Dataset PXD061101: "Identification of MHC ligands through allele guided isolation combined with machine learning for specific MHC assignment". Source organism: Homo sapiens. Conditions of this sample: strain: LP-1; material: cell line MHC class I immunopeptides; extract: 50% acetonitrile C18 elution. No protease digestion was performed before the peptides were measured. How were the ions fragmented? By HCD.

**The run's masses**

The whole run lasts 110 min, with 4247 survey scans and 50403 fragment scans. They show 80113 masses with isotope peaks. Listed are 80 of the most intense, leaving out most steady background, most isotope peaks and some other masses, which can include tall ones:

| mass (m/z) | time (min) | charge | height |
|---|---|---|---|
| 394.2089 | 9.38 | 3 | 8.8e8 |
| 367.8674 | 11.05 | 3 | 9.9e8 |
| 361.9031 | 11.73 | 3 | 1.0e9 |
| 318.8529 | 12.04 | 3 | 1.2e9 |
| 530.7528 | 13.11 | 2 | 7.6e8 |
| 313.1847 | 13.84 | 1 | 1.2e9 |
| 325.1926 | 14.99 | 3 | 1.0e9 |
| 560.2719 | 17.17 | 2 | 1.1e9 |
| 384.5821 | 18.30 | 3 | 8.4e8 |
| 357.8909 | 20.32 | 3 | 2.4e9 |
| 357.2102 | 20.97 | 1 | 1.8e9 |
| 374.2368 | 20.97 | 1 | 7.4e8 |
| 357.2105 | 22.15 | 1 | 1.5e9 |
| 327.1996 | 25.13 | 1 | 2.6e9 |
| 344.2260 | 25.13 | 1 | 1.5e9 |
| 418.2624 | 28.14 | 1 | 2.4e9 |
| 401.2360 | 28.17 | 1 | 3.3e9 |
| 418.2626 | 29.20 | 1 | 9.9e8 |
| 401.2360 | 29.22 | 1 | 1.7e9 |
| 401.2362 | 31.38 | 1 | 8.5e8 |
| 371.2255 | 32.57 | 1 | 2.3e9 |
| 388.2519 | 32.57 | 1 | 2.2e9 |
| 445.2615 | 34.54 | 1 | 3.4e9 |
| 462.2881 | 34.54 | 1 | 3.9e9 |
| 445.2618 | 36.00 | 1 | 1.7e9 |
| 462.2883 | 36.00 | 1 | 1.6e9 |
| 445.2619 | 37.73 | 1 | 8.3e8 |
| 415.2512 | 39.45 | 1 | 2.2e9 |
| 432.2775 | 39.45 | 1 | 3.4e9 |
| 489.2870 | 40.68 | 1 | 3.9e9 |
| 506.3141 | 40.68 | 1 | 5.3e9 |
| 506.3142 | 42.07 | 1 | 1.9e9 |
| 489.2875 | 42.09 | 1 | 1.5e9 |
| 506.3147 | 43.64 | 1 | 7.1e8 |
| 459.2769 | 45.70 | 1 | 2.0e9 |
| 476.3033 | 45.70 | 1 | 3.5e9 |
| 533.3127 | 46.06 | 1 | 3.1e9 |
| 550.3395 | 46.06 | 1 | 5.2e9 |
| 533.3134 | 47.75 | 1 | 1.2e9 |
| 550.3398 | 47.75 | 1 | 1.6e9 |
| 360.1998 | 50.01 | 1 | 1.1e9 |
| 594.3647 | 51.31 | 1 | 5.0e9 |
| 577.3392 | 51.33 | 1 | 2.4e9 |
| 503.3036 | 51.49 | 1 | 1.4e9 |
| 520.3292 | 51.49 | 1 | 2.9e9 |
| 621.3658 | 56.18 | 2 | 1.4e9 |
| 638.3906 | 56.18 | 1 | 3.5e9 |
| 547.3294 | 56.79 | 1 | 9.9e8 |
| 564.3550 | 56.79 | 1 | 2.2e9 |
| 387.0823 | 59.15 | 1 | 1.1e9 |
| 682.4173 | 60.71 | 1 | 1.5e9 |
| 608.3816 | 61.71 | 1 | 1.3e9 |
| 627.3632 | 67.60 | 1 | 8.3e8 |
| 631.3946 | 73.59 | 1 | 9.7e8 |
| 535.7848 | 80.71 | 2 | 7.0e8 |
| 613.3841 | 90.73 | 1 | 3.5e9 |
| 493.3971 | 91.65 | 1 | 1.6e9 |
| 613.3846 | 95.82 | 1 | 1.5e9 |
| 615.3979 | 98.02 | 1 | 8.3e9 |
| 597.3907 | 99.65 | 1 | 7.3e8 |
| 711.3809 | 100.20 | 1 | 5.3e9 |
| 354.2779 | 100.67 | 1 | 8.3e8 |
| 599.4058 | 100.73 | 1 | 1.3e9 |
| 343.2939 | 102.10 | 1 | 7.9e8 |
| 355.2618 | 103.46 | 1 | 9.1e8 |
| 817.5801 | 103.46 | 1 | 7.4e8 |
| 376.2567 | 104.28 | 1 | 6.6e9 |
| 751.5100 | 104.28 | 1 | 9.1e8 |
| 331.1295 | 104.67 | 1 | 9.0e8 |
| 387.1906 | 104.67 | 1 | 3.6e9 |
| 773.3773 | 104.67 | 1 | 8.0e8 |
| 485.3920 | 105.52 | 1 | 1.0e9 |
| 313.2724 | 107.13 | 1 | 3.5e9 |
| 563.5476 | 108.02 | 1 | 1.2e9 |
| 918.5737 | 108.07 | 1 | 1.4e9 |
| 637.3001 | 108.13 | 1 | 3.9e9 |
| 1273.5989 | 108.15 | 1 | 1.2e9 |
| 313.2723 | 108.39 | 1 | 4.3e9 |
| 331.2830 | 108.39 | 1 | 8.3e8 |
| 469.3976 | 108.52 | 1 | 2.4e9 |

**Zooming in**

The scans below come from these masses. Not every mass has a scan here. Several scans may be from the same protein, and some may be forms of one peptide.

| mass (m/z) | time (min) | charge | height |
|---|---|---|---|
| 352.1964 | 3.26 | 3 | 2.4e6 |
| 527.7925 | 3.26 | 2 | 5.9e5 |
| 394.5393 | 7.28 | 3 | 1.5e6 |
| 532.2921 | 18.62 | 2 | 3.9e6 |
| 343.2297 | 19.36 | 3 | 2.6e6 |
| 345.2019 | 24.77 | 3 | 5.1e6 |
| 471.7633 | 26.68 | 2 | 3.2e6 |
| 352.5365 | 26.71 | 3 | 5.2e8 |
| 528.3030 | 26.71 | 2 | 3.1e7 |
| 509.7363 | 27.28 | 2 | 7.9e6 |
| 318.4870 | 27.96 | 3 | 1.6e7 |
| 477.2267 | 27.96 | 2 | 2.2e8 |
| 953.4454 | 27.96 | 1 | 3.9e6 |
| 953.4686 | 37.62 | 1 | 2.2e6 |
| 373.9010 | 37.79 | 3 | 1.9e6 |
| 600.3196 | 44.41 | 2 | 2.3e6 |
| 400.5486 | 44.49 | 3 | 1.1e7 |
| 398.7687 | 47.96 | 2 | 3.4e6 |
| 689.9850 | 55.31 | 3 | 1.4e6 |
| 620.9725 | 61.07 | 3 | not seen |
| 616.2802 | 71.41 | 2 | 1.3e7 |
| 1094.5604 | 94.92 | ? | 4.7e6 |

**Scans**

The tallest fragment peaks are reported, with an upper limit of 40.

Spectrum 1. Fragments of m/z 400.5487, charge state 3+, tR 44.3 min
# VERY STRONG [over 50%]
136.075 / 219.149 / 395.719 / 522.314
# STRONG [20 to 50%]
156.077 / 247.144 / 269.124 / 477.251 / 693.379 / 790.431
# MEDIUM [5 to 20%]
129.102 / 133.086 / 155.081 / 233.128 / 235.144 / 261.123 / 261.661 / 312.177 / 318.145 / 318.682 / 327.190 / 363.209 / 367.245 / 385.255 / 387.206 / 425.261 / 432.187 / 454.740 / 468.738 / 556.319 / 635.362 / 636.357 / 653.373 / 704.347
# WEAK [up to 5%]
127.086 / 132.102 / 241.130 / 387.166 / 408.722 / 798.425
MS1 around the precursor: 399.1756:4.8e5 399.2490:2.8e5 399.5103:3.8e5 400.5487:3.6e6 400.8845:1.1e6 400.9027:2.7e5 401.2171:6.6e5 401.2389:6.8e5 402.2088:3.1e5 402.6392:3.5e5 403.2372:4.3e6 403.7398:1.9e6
Labelled peaks:
156.077 → y1 +H
312.177 → y2 +R
425.261 → y3 +L
522.314 → y4 +P
261.661 → y4++
636.357 → y5 +N
318.682 → y5++
693.379 → y6 +G
790.431 → y7 +P
395.719 → y7++
477.251 → y8++ +Y
247.144 → b2 +FV
387.206 → y7-NH3++
468.738 → y8-NH3++
219.149 → a2
127.086 → int. PG-CO
155.081 → int. PG
233.128 → int. YP-CO
261.123 → int. YP
269.124 → int. PGN
318.145 → int. YPG
367.245 → int. PLR
432.187 → int. YPGN
635.362 → int. PGNPLR
136.075 → Imm-Y
Proposed sequence: FVYPGNPLRH (confidence 99%)
Protein: Constitutive coactivator of peroxisome proliferator-activated receptor gamma (FAM120B, Q96EK7)

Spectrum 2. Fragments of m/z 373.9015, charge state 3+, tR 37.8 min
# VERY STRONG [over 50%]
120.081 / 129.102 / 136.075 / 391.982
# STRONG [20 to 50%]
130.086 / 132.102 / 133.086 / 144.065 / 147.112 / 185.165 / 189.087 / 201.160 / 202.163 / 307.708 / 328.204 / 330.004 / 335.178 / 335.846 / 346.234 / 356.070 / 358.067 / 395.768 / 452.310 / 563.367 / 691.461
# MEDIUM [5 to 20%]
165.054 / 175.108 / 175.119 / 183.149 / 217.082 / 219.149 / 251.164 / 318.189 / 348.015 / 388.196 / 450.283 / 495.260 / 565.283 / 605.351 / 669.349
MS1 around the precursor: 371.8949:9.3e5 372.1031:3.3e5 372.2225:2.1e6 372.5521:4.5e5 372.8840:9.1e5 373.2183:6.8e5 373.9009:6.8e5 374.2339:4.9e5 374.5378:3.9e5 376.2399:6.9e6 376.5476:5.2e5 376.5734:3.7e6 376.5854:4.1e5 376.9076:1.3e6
Labelled peaks:
147.112 → y1 +K
450.283 → y3 +FR
563.367 → y4 +I
691.461 → y5 +K
346.234 → y5++
395.768 → y6++ +V
452.310 → y7++ +L
217.082 → b2 +DT
129.102 → y1-H2O
130.086 → y1-NH3
189.087 → a2
120.081 → Imm-F
Proposed sequence: DTLVKIFRK (confidence 99%)
Protein: Zinc finger SWIM domain-containing protein 6 (ZSWIM6, Q9HCJ5)

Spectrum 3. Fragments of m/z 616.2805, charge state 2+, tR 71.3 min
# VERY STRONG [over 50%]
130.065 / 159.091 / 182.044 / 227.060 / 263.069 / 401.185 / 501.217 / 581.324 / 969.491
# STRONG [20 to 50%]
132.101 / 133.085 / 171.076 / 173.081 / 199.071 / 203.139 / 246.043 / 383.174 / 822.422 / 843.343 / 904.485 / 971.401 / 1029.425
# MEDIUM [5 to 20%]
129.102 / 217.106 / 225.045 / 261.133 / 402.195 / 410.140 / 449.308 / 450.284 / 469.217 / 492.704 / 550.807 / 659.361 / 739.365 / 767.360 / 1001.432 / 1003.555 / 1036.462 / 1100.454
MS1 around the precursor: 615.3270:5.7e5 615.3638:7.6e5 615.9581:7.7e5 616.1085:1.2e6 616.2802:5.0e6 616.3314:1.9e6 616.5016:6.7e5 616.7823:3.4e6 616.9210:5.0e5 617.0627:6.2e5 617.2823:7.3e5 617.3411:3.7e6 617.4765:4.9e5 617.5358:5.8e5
Labelled peaks:
132.101 → y1 +L
203.139 → y2 +A
659.361 → y5 +RNW
822.422 → y6 +Y
969.491 → y7 +F
263.069 → b2 +DM[+15.9949]
410.140 → b3 +F
843.343 → b6 +YRN
1029.425 → b7 +W
1100.454 → b8 +A
199.071 → b2-CH4SO
1036.462 → b8-CH4SO
1001.432 → a7
159.091 → Imm-W
Proposed sequence: DM[+15.9949]FYRNWAL (confidence 99%)
Protein: L-aminoadipate-semialdehyde dehydrogenase-phosphopantetheinyl transferase (AASDHPPT, Q9NRN7)

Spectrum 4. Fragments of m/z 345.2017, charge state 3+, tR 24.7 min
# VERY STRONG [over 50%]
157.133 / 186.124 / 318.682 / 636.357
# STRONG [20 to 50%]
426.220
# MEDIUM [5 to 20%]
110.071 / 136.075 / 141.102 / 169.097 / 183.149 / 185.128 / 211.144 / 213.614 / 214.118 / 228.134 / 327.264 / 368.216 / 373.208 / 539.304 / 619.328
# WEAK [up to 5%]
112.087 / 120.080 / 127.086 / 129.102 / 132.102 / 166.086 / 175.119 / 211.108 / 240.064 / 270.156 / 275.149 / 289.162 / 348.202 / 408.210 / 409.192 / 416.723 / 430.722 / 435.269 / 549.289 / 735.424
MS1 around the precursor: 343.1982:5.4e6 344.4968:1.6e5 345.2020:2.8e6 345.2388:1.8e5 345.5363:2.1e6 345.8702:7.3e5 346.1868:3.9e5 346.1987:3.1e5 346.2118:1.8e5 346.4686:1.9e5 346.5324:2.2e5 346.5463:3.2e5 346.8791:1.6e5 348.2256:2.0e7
Labelled peaks:
175.119 → y1 +R
289.162 → y2 +N
426.220 → y3 +H
213.614 → y3++
539.304 → y4 +L
270.156 → y4++
636.357 → y5 +P
318.682 → y5++
735.424 → y6 +V
368.216 → y6++
185.128 → b2 +AL
408.210 → y3-H2O
409.192 → y3-NH3
619.328 → y5-NH3
416.723 → y7-NH3++
157.133 → a2
183.149 → int. PL-CO
186.124 → int. NV-CO
211.144 → int. PL
214.118 → int. NV
228.134 → int. LN
348.202 → int. PLH
110.071 → Imm-H
112.087 → Imm-R-NH3
Proposed sequence: ALNVPLHNR (confidence 99%)
Protein: Protein phosphatase 1 regulatory subunit 21 (PPP1R21, Q6ZMI0)

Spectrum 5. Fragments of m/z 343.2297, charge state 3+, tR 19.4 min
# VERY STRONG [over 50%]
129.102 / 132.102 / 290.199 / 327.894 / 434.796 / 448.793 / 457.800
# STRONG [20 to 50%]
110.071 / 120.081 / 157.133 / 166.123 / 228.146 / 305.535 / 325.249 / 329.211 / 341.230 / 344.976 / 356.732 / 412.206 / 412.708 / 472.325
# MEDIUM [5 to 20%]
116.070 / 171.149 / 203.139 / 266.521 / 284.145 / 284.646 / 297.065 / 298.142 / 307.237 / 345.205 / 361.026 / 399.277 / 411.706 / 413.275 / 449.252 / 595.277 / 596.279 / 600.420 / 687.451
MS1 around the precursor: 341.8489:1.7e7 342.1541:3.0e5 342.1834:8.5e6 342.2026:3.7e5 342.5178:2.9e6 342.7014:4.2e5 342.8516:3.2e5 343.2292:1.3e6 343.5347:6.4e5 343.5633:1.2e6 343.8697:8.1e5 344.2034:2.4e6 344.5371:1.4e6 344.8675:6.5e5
Labelled peaks:
132.102 → y1 +L
203.139 → y2 +A
472.325 → y4 +RL
600.420 → y5 +K
687.451 → y6 +S
228.146 → b2 +RA
341.230 → b3 +L
356.732 → b6++ +SKR
413.275 → b7++ +L
448.793 → b8++ +A
Proposed sequence: RALSKRLAL (confidence 99%)
Protein: Protein phosphatase 1 regulatory subunit 21 (PPP1R21, Q6ZMI0)

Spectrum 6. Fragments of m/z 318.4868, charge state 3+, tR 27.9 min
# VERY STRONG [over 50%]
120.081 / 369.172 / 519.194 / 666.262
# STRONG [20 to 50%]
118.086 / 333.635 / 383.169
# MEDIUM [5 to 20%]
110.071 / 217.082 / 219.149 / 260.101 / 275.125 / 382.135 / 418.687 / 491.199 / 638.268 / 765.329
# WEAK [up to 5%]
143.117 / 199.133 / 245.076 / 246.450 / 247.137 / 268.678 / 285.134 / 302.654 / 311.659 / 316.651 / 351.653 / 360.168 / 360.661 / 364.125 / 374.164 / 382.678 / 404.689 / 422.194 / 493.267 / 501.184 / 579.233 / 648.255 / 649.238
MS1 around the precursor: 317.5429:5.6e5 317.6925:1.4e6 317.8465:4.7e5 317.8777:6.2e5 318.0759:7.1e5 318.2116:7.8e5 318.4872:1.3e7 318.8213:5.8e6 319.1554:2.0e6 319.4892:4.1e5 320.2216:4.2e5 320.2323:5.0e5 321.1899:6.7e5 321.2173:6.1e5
Labelled peaks:
118.086 → y1 +V
245.076 → b2 +DE
382.135 → b3 +H
519.194 → b4 +H
260.101 → b4++
666.262 → b5 +F
333.635 → b5++
765.329 → b6 +V
383.169 → b6++
418.687 → b7++ +A
364.125 → b3-H2O
501.184 → b4-H2O
648.255 → b5-H2O
374.164 → b6-H2O++
217.082 → a2
491.199 → a4
638.268 → a5
275.125 → int. HH
285.134 → int. HF
422.194 → int. HHF
110.071 → Imm-H
120.081 → Imm-F
Proposed sequence: DEHHFVAV (confidence 99%)
Protein: L-aminoadipate-semialdehyde dehydrogenase-phosphopantetheinyl transferase (AASDHPPT, Q9NRN7)

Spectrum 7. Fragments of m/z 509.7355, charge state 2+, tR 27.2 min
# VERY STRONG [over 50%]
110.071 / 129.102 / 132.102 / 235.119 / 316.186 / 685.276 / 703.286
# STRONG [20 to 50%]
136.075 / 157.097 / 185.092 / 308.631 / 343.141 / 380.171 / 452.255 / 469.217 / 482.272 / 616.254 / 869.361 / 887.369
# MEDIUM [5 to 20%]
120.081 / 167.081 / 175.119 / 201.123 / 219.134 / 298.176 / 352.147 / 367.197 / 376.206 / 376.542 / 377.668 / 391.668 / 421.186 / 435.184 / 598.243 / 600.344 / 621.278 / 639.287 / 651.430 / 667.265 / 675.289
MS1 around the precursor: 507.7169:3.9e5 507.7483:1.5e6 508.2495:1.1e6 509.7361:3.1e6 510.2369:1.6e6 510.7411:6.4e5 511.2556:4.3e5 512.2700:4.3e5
Labelled peaks:
132.102 → y1 +L
219.134 → y2 +S
316.186 → y3 +P
235.119 → b2 +HP
469.217 → b4 +YA
616.254 → b5 +M[+15.9949]
308.631 → b5++
703.286 → b6 +S
352.147 → b6++
887.369 → b8 +PS
201.123 → y2-H2O
298.176 → y3-H2O
380.171 → b3-H2O
598.243 → b5-H2O
639.287 → b6-CH4SO
685.276 → b6-H2O
343.141 → b6-H2O++
391.668 → b7-H2O++
869.361 → b8-H2O
435.184 → b8-H2O++
675.289 → a6
157.097 → int. SP-CO
167.081 → int. SP-H2O
185.092 → int. SP
110.071 → Imm-H
136.075 → Imm-Y
Proposed sequence: HPYAM[+15.9949]SPSL (confidence 99%)
Protein: Atrophin-1 (ATN1, P54259)

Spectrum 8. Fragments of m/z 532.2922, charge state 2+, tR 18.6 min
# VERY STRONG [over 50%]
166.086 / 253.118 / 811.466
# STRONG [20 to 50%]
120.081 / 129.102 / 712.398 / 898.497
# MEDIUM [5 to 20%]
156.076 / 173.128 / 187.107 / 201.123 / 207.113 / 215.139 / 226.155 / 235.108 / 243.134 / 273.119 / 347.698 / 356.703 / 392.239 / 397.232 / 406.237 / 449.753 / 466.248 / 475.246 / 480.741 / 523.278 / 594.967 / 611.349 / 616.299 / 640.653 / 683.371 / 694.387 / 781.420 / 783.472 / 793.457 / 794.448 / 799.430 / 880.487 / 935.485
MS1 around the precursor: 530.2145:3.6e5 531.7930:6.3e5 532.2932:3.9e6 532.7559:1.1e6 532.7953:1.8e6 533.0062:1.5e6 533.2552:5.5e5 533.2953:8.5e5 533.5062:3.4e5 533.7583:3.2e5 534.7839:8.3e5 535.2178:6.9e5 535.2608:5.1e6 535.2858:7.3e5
Labelled peaks:
166.086 → y1 +F
253.118 → y2 +S
935.485 → y9
226.155 → b2 +KP
611.349 → b6
712.398 → b7 +T
356.703 → b7++
811.466 → b8 +V
406.237 → b8++
898.497 → b9 +S
449.753 → b9++
235.108 → y2-H2O
694.387 → b7-H2O
347.698 → b7-H2O++
793.457 → b8-H2O
397.232 → b8-H2O++
880.487 → b9-H2O
783.472 → a8
173.128 → int. TV-CO
187.107 → int. VS
201.123 → int. TV
120.081 → Imm-F
Proposed sequence: KPKGEATVSF (confidence 99%)
Protein: TATA-binding protein-associated factor 2N (TAF15, Q92804)

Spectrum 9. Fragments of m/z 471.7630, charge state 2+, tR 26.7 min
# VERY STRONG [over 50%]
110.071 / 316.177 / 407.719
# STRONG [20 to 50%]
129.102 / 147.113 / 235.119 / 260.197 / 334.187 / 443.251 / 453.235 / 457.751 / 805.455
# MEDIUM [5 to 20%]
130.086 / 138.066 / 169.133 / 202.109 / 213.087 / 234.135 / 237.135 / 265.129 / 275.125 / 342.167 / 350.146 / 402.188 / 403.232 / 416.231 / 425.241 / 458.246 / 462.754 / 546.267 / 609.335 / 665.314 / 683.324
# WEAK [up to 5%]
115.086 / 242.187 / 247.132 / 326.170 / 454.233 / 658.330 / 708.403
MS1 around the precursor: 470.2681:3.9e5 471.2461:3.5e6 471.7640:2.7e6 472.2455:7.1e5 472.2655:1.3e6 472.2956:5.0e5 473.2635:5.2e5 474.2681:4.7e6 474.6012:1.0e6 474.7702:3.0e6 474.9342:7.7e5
Labelled peaks:
147.113 → y1 +K
260.197 → y2 +I
609.335 → y5 +HPD
708.403 → y6 +V
805.455 → y7 +P
403.232 → y7++
235.119 → b2 +HP
334.187 → b3 +V
683.324 → b6 +HPD
342.167 → b6++
129.102 → y1-H2O
130.086 → y1-NH3
242.187 → y2-H2O
316.177 → b3-H2O
453.235 → b4-H2O
665.314 → b6-H2O
462.754 → prec-H2O++
213.087 → int. PD
237.135 → int. VH
326.170 → int. PDI
350.146 → int. HPD
546.267 → int. PVHPD
110.071 → Imm-H
Proposed sequence: HPVHPDIK (confidence 99%)
Protein: E3 SUMO-protein ligase PIAS1 (PIAS1, O75925)

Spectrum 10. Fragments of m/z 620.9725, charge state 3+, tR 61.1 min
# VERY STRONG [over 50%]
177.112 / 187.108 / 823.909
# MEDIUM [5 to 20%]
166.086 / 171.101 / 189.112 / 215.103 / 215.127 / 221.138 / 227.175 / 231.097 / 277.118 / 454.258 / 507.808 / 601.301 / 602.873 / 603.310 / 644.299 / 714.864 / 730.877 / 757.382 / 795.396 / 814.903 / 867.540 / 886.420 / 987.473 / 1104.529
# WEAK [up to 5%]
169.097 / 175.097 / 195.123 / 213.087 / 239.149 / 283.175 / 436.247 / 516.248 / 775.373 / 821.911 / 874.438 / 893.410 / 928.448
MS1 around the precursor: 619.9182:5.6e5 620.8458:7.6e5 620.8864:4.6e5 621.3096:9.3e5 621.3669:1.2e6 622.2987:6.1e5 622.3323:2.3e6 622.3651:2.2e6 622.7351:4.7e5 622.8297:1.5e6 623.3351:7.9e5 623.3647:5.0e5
Labelled peaks:
644.299 → y6
757.382 → y7 +L
886.420 → y8 +E
987.473 → y9 +T
730.877 → y13++
795.396 → y14++ +E
823.909 → y15++ +G
215.103 → b2 +DV
775.373 → b7
874.438 → b8 +V
1104.529 → b10 +TE
821.911 → b15++
814.903 → y15-H2O++
187.108 → a2
213.087 → int. PD
231.097 → int. TE
277.118 → int. EF
Proposed sequence: DVGEFRAVTELGRPDAE (confidence 99%)
Protein: HLA class II histocompatibility antigen, DRB1 beta chain (HLA-DRB1, P01911)

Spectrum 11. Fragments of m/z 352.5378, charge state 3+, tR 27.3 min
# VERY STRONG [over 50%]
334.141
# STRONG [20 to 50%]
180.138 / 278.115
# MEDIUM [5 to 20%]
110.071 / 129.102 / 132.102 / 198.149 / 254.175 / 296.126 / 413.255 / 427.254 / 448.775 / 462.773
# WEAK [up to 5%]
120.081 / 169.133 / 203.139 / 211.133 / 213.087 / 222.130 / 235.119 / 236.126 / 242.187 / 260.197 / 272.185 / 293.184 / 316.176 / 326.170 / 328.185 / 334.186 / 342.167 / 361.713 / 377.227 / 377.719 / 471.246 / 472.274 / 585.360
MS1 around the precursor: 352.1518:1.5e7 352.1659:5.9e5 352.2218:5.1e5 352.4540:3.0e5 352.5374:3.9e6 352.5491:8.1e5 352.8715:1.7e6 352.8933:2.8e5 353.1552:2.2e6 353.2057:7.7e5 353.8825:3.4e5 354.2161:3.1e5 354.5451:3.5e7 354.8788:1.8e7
Compared with scan 9, the neutral mass is about 113.08 Da heavier. The peaks in common include that scan's b2, b3 and b6++. Shifted by that mass: that scan's y1 to 260.197 (y2 here).
Labelled peaks:
132.102 → y1 +L
260.197 → y2 +K
585.360 → y5 +PDI
293.184 → y5++
361.713 → y6++ +H
235.119 → b2 +HP
334.186 → b3 +V
471.246 → b4 +H
236.126 → b4++
342.167 → b6++ +PD
242.187 → y2-H2O
316.176 → b3-H2O
110.071 → Imm-H
Proposed sequence: HPVHPDIKL (confidence 99%)
Protein: E3 SUMO-protein ligase PIAS1 (PIAS1, O75925)

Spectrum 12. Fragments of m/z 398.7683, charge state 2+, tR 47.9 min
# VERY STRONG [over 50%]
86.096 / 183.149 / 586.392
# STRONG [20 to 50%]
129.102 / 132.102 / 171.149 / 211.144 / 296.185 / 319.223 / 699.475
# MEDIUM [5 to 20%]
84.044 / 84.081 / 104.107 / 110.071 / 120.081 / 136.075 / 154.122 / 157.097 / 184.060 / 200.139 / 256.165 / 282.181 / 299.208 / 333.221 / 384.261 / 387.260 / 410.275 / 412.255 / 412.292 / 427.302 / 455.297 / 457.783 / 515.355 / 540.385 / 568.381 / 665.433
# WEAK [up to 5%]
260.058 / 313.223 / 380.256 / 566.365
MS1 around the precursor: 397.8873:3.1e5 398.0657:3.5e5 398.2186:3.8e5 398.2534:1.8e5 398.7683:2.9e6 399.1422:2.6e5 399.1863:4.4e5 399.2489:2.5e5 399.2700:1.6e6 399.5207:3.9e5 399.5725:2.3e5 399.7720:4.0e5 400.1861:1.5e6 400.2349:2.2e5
Labelled peaks:
132.102 → y1 +L
387.260 → y4 +VGV
515.355 → y5 +K
586.392 → y6 +A
699.475 → y7 +I
211.144 → b2 +PI
282.181 → b3 +A
410.275 → b4 +K
566.365 → b6 +VG
665.433 → b7 +V
333.221 → b7++
183.149 → a2
129.102 → int. VG-CO
157.097 → int. VG
200.139 → int. AK
256.165 → int. VGV
299.208 → int. AKV
313.223 → int. IAK
384.261 → int. KVGV
412.292 → int. IAKV
84.081 → Imm-K-NH3
86.096 → Imm-L/I
Proposed sequence: PIAKVGVL (confidence 99%)
Protein: LIM domain and actin-binding protein 1 (LIMA1, Q9UHB6)

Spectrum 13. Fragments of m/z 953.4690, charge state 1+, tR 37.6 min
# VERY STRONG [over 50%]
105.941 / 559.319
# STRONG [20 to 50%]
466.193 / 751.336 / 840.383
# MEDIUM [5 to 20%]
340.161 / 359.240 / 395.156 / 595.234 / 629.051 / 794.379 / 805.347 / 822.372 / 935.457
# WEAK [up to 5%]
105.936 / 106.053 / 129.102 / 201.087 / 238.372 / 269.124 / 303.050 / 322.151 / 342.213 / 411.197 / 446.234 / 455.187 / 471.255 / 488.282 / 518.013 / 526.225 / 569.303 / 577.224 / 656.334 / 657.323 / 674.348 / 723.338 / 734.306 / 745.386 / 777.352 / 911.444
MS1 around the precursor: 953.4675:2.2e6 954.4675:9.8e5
Labelled peaks:
359.240 → y3 +RAL
488.282 → y4 +E
559.319 → y5 +A
674.348 → y6 +D
745.386 → y7 +A
395.156 → b4
466.193 → b5 +A
595.234 → b6 +E
751.336 → b7 +R
822.372 → b8 +A
471.255 → y4-NH3
656.334 → y6-H2O
657.323 → y6-NH3
577.224 → b6-H2O
734.306 → b7-NH3
805.347 → b8-NH3
723.338 → a7
794.379 → a8
935.457 → prec-H2O
201.087 → int. AE
Proposed sequence: [-17.0265]-QPADAERAL (confidence 99%)
Protein: Polyadenylate-binding protein 1 (PABPC1, P11940) (or a close relative)

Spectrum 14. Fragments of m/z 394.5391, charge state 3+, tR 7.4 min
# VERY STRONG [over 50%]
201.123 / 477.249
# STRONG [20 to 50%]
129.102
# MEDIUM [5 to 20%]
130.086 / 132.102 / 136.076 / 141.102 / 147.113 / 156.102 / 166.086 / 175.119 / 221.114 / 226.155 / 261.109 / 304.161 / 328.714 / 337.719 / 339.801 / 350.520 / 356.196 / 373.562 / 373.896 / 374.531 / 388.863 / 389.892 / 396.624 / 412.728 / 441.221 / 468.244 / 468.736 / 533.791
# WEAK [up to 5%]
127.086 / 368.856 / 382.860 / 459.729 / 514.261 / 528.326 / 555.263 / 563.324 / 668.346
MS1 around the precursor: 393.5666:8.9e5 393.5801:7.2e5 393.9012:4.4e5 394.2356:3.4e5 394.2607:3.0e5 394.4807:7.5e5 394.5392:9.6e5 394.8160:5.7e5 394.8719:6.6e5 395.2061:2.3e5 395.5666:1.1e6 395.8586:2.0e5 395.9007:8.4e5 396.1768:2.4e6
Labelled peaks:
175.119 → y1 +R
304.161 → y2 +E
441.221 → y3 +H
221.114 → y3++
555.263 → y4 +N
668.346 → y5 +I
412.728 → y6++ +R
477.249 → y7++ +E
533.791 → y8++ +I
356.196 → y8+++
514.261 → b4
468.244 → y7-H2O++
468.736 → y7-NH3++
201.123 → a2
388.863 → prec-NH3+++
Proposed sequence: DIERINHER (confidence 99%)
Protein: Kinetochore protein NDC80 homolog (NDC80, O14777)

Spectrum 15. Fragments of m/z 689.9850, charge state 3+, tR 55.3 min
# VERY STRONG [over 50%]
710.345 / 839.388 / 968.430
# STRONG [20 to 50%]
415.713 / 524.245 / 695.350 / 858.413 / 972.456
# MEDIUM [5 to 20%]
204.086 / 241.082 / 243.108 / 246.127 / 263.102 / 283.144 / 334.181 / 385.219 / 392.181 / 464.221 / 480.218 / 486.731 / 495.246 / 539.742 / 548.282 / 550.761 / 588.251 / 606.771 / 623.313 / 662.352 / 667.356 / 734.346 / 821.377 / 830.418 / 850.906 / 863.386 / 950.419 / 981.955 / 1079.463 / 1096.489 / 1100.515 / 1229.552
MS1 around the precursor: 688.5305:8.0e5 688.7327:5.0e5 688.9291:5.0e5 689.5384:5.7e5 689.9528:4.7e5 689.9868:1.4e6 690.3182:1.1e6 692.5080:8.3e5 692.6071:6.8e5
Labelled peaks:
524.245 → y4
623.313 → y5 +V
710.345 → y6 +S
839.388 → y7 +E
968.430 → y8 +E
1096.489 → y9 +Q
385.219 → b3 +LDR
548.282 → b4 +Y
695.350 → b5 +F
858.413 → b6 +Y
972.456 → b7 +N
486.731 → b7++
1100.515 → b8 +Q
550.761 → b8++
1229.552 → b9 +E
850.906 → b13++
981.955 → b15++ +FD
821.377 → y7-H2O
950.419 → y8-H2O
1079.463 → y9-NH3
539.742 → y9-H2O++
606.771 → b9-NH3++
667.356 → a5
830.418 → a6
243.108 → int. NQ
263.102 → int. FD
Proposed sequence: LDRYFYNQEESVRFDS (confidence 99%)
Protein: HLA class II histocompatibility antigen, DRB1 beta chain (HLA-DRB1, P01911)

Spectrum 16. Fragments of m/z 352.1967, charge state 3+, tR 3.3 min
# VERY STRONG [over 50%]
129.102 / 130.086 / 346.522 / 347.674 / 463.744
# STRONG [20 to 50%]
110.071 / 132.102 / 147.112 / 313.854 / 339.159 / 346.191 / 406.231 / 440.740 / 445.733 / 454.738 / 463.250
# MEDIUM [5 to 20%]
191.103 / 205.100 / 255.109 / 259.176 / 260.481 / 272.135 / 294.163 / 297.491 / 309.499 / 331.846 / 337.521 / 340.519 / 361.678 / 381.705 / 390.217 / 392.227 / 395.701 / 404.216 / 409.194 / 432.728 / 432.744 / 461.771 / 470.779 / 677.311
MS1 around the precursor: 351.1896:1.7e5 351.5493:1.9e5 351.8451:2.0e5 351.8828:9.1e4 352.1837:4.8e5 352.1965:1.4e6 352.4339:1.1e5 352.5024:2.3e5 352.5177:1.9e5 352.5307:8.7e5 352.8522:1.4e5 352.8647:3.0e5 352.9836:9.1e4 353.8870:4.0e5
Labelled peaks:
147.112 → y1 +K
259.176 → y4++ +RIT
392.227 → y6++ +HE
313.854 → y7+++ +R
272.135 → b2 +DR
409.194 → b3 +H
205.100 → b3++
347.674 → b5++ +ER
404.216 → b6++ +I
454.738 → b7++ +T
129.102 → y1-H2O
130.086 → y1-NH3
255.109 → b2-NH3
677.311 → b5-NH3
339.159 → b5-NH3++
395.701 → b6-NH3++
445.733 → b7-H2O++
346.191 → prec-H2O+++
346.522 → prec-NH3+++
110.071 → Imm-H
Proposed sequence: DRHERITK (confidence 99%)
Protein: Vacuolar protein sorting-associated protein 51 homolog (VPS51, Q9UID3)

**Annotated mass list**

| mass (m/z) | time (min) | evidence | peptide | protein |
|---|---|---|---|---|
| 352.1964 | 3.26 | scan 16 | DRHERITK | VPS51 |
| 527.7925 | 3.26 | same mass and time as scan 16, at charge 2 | DRHERITK | VPS51 |
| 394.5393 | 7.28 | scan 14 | DIERINHER | NDC80 |
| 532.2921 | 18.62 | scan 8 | KPKGEATVSF | TAF15 |
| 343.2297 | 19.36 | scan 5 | RALSKRLAL | PPP1R21 |
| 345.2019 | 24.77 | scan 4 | ALNVPLHNR | PPP1R21 |
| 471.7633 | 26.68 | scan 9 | HPVHPDIK | PIAS1 |
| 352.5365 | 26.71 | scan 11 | HPVHPDIKL | PIAS1 |
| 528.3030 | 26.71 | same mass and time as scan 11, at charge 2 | HPVHPDIKL | PIAS1 |
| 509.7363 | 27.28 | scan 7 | HPYAM[+15.9949]SPSL | ATN1 |
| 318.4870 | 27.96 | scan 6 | DEHHFVAV | AASDHPPT |
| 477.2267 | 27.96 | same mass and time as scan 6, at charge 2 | DEHHFVAV | AASDHPPT |
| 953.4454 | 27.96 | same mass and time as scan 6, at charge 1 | DEHHFVAV | AASDHPPT |
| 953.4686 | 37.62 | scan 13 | [-17.0265]-QPADAERAL | PABPC1 (or a close relative) |
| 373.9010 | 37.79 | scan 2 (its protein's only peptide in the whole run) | DTLVKIFRK | ZSWIM6 (rests on one peptide) |
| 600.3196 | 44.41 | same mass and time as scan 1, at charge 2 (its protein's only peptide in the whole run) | FVYPGNPLRH | FAM120B (rests on one peptide) |
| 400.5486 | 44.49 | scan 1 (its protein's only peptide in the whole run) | FVYPGNPLRH | FAM120B (rests on one peptide) |
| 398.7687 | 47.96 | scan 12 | PIAKVGVL | LIMA1 |
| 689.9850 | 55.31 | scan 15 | LDRYFYNQEESVRFDS | HLA-DRB1 |
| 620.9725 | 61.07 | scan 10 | DVGEFRAVTELGRPDAE | HLA-DRB1 |
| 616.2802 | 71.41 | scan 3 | DM[+15.9949]FYRNWAL | AASDHPPT |
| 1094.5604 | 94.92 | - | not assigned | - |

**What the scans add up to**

- Scans 3 and 6: 2 peptides of L-aminoadipate-semialdehyde dehydrogenase-phosphopantetheinyl transferase (AASDHPPT, Q9NRN7). These scans cover residues 171-179 and 236-243 of its 309 residues.
- Scans 4 and 5: 2 peptides of Protein phosphatase 1 regulatory subunit 21 (PPP1R21, Q6ZMI0). These scans cover residues 238-246 and 697-705 of its 780 residues.
- Scans 9 and 11: 2 peptides of E3 SUMO-protein ligase PIAS1 (PIAS1, O75925). These scans cover residues 130-138 of its 651 residues.
- Scans 10 and 15: 2 peptides of HLA class II histocompatibility antigen, DRB1 beta chain (HLA-DRB1, P01911). These scans cover residues 56-88 of its 266 residues.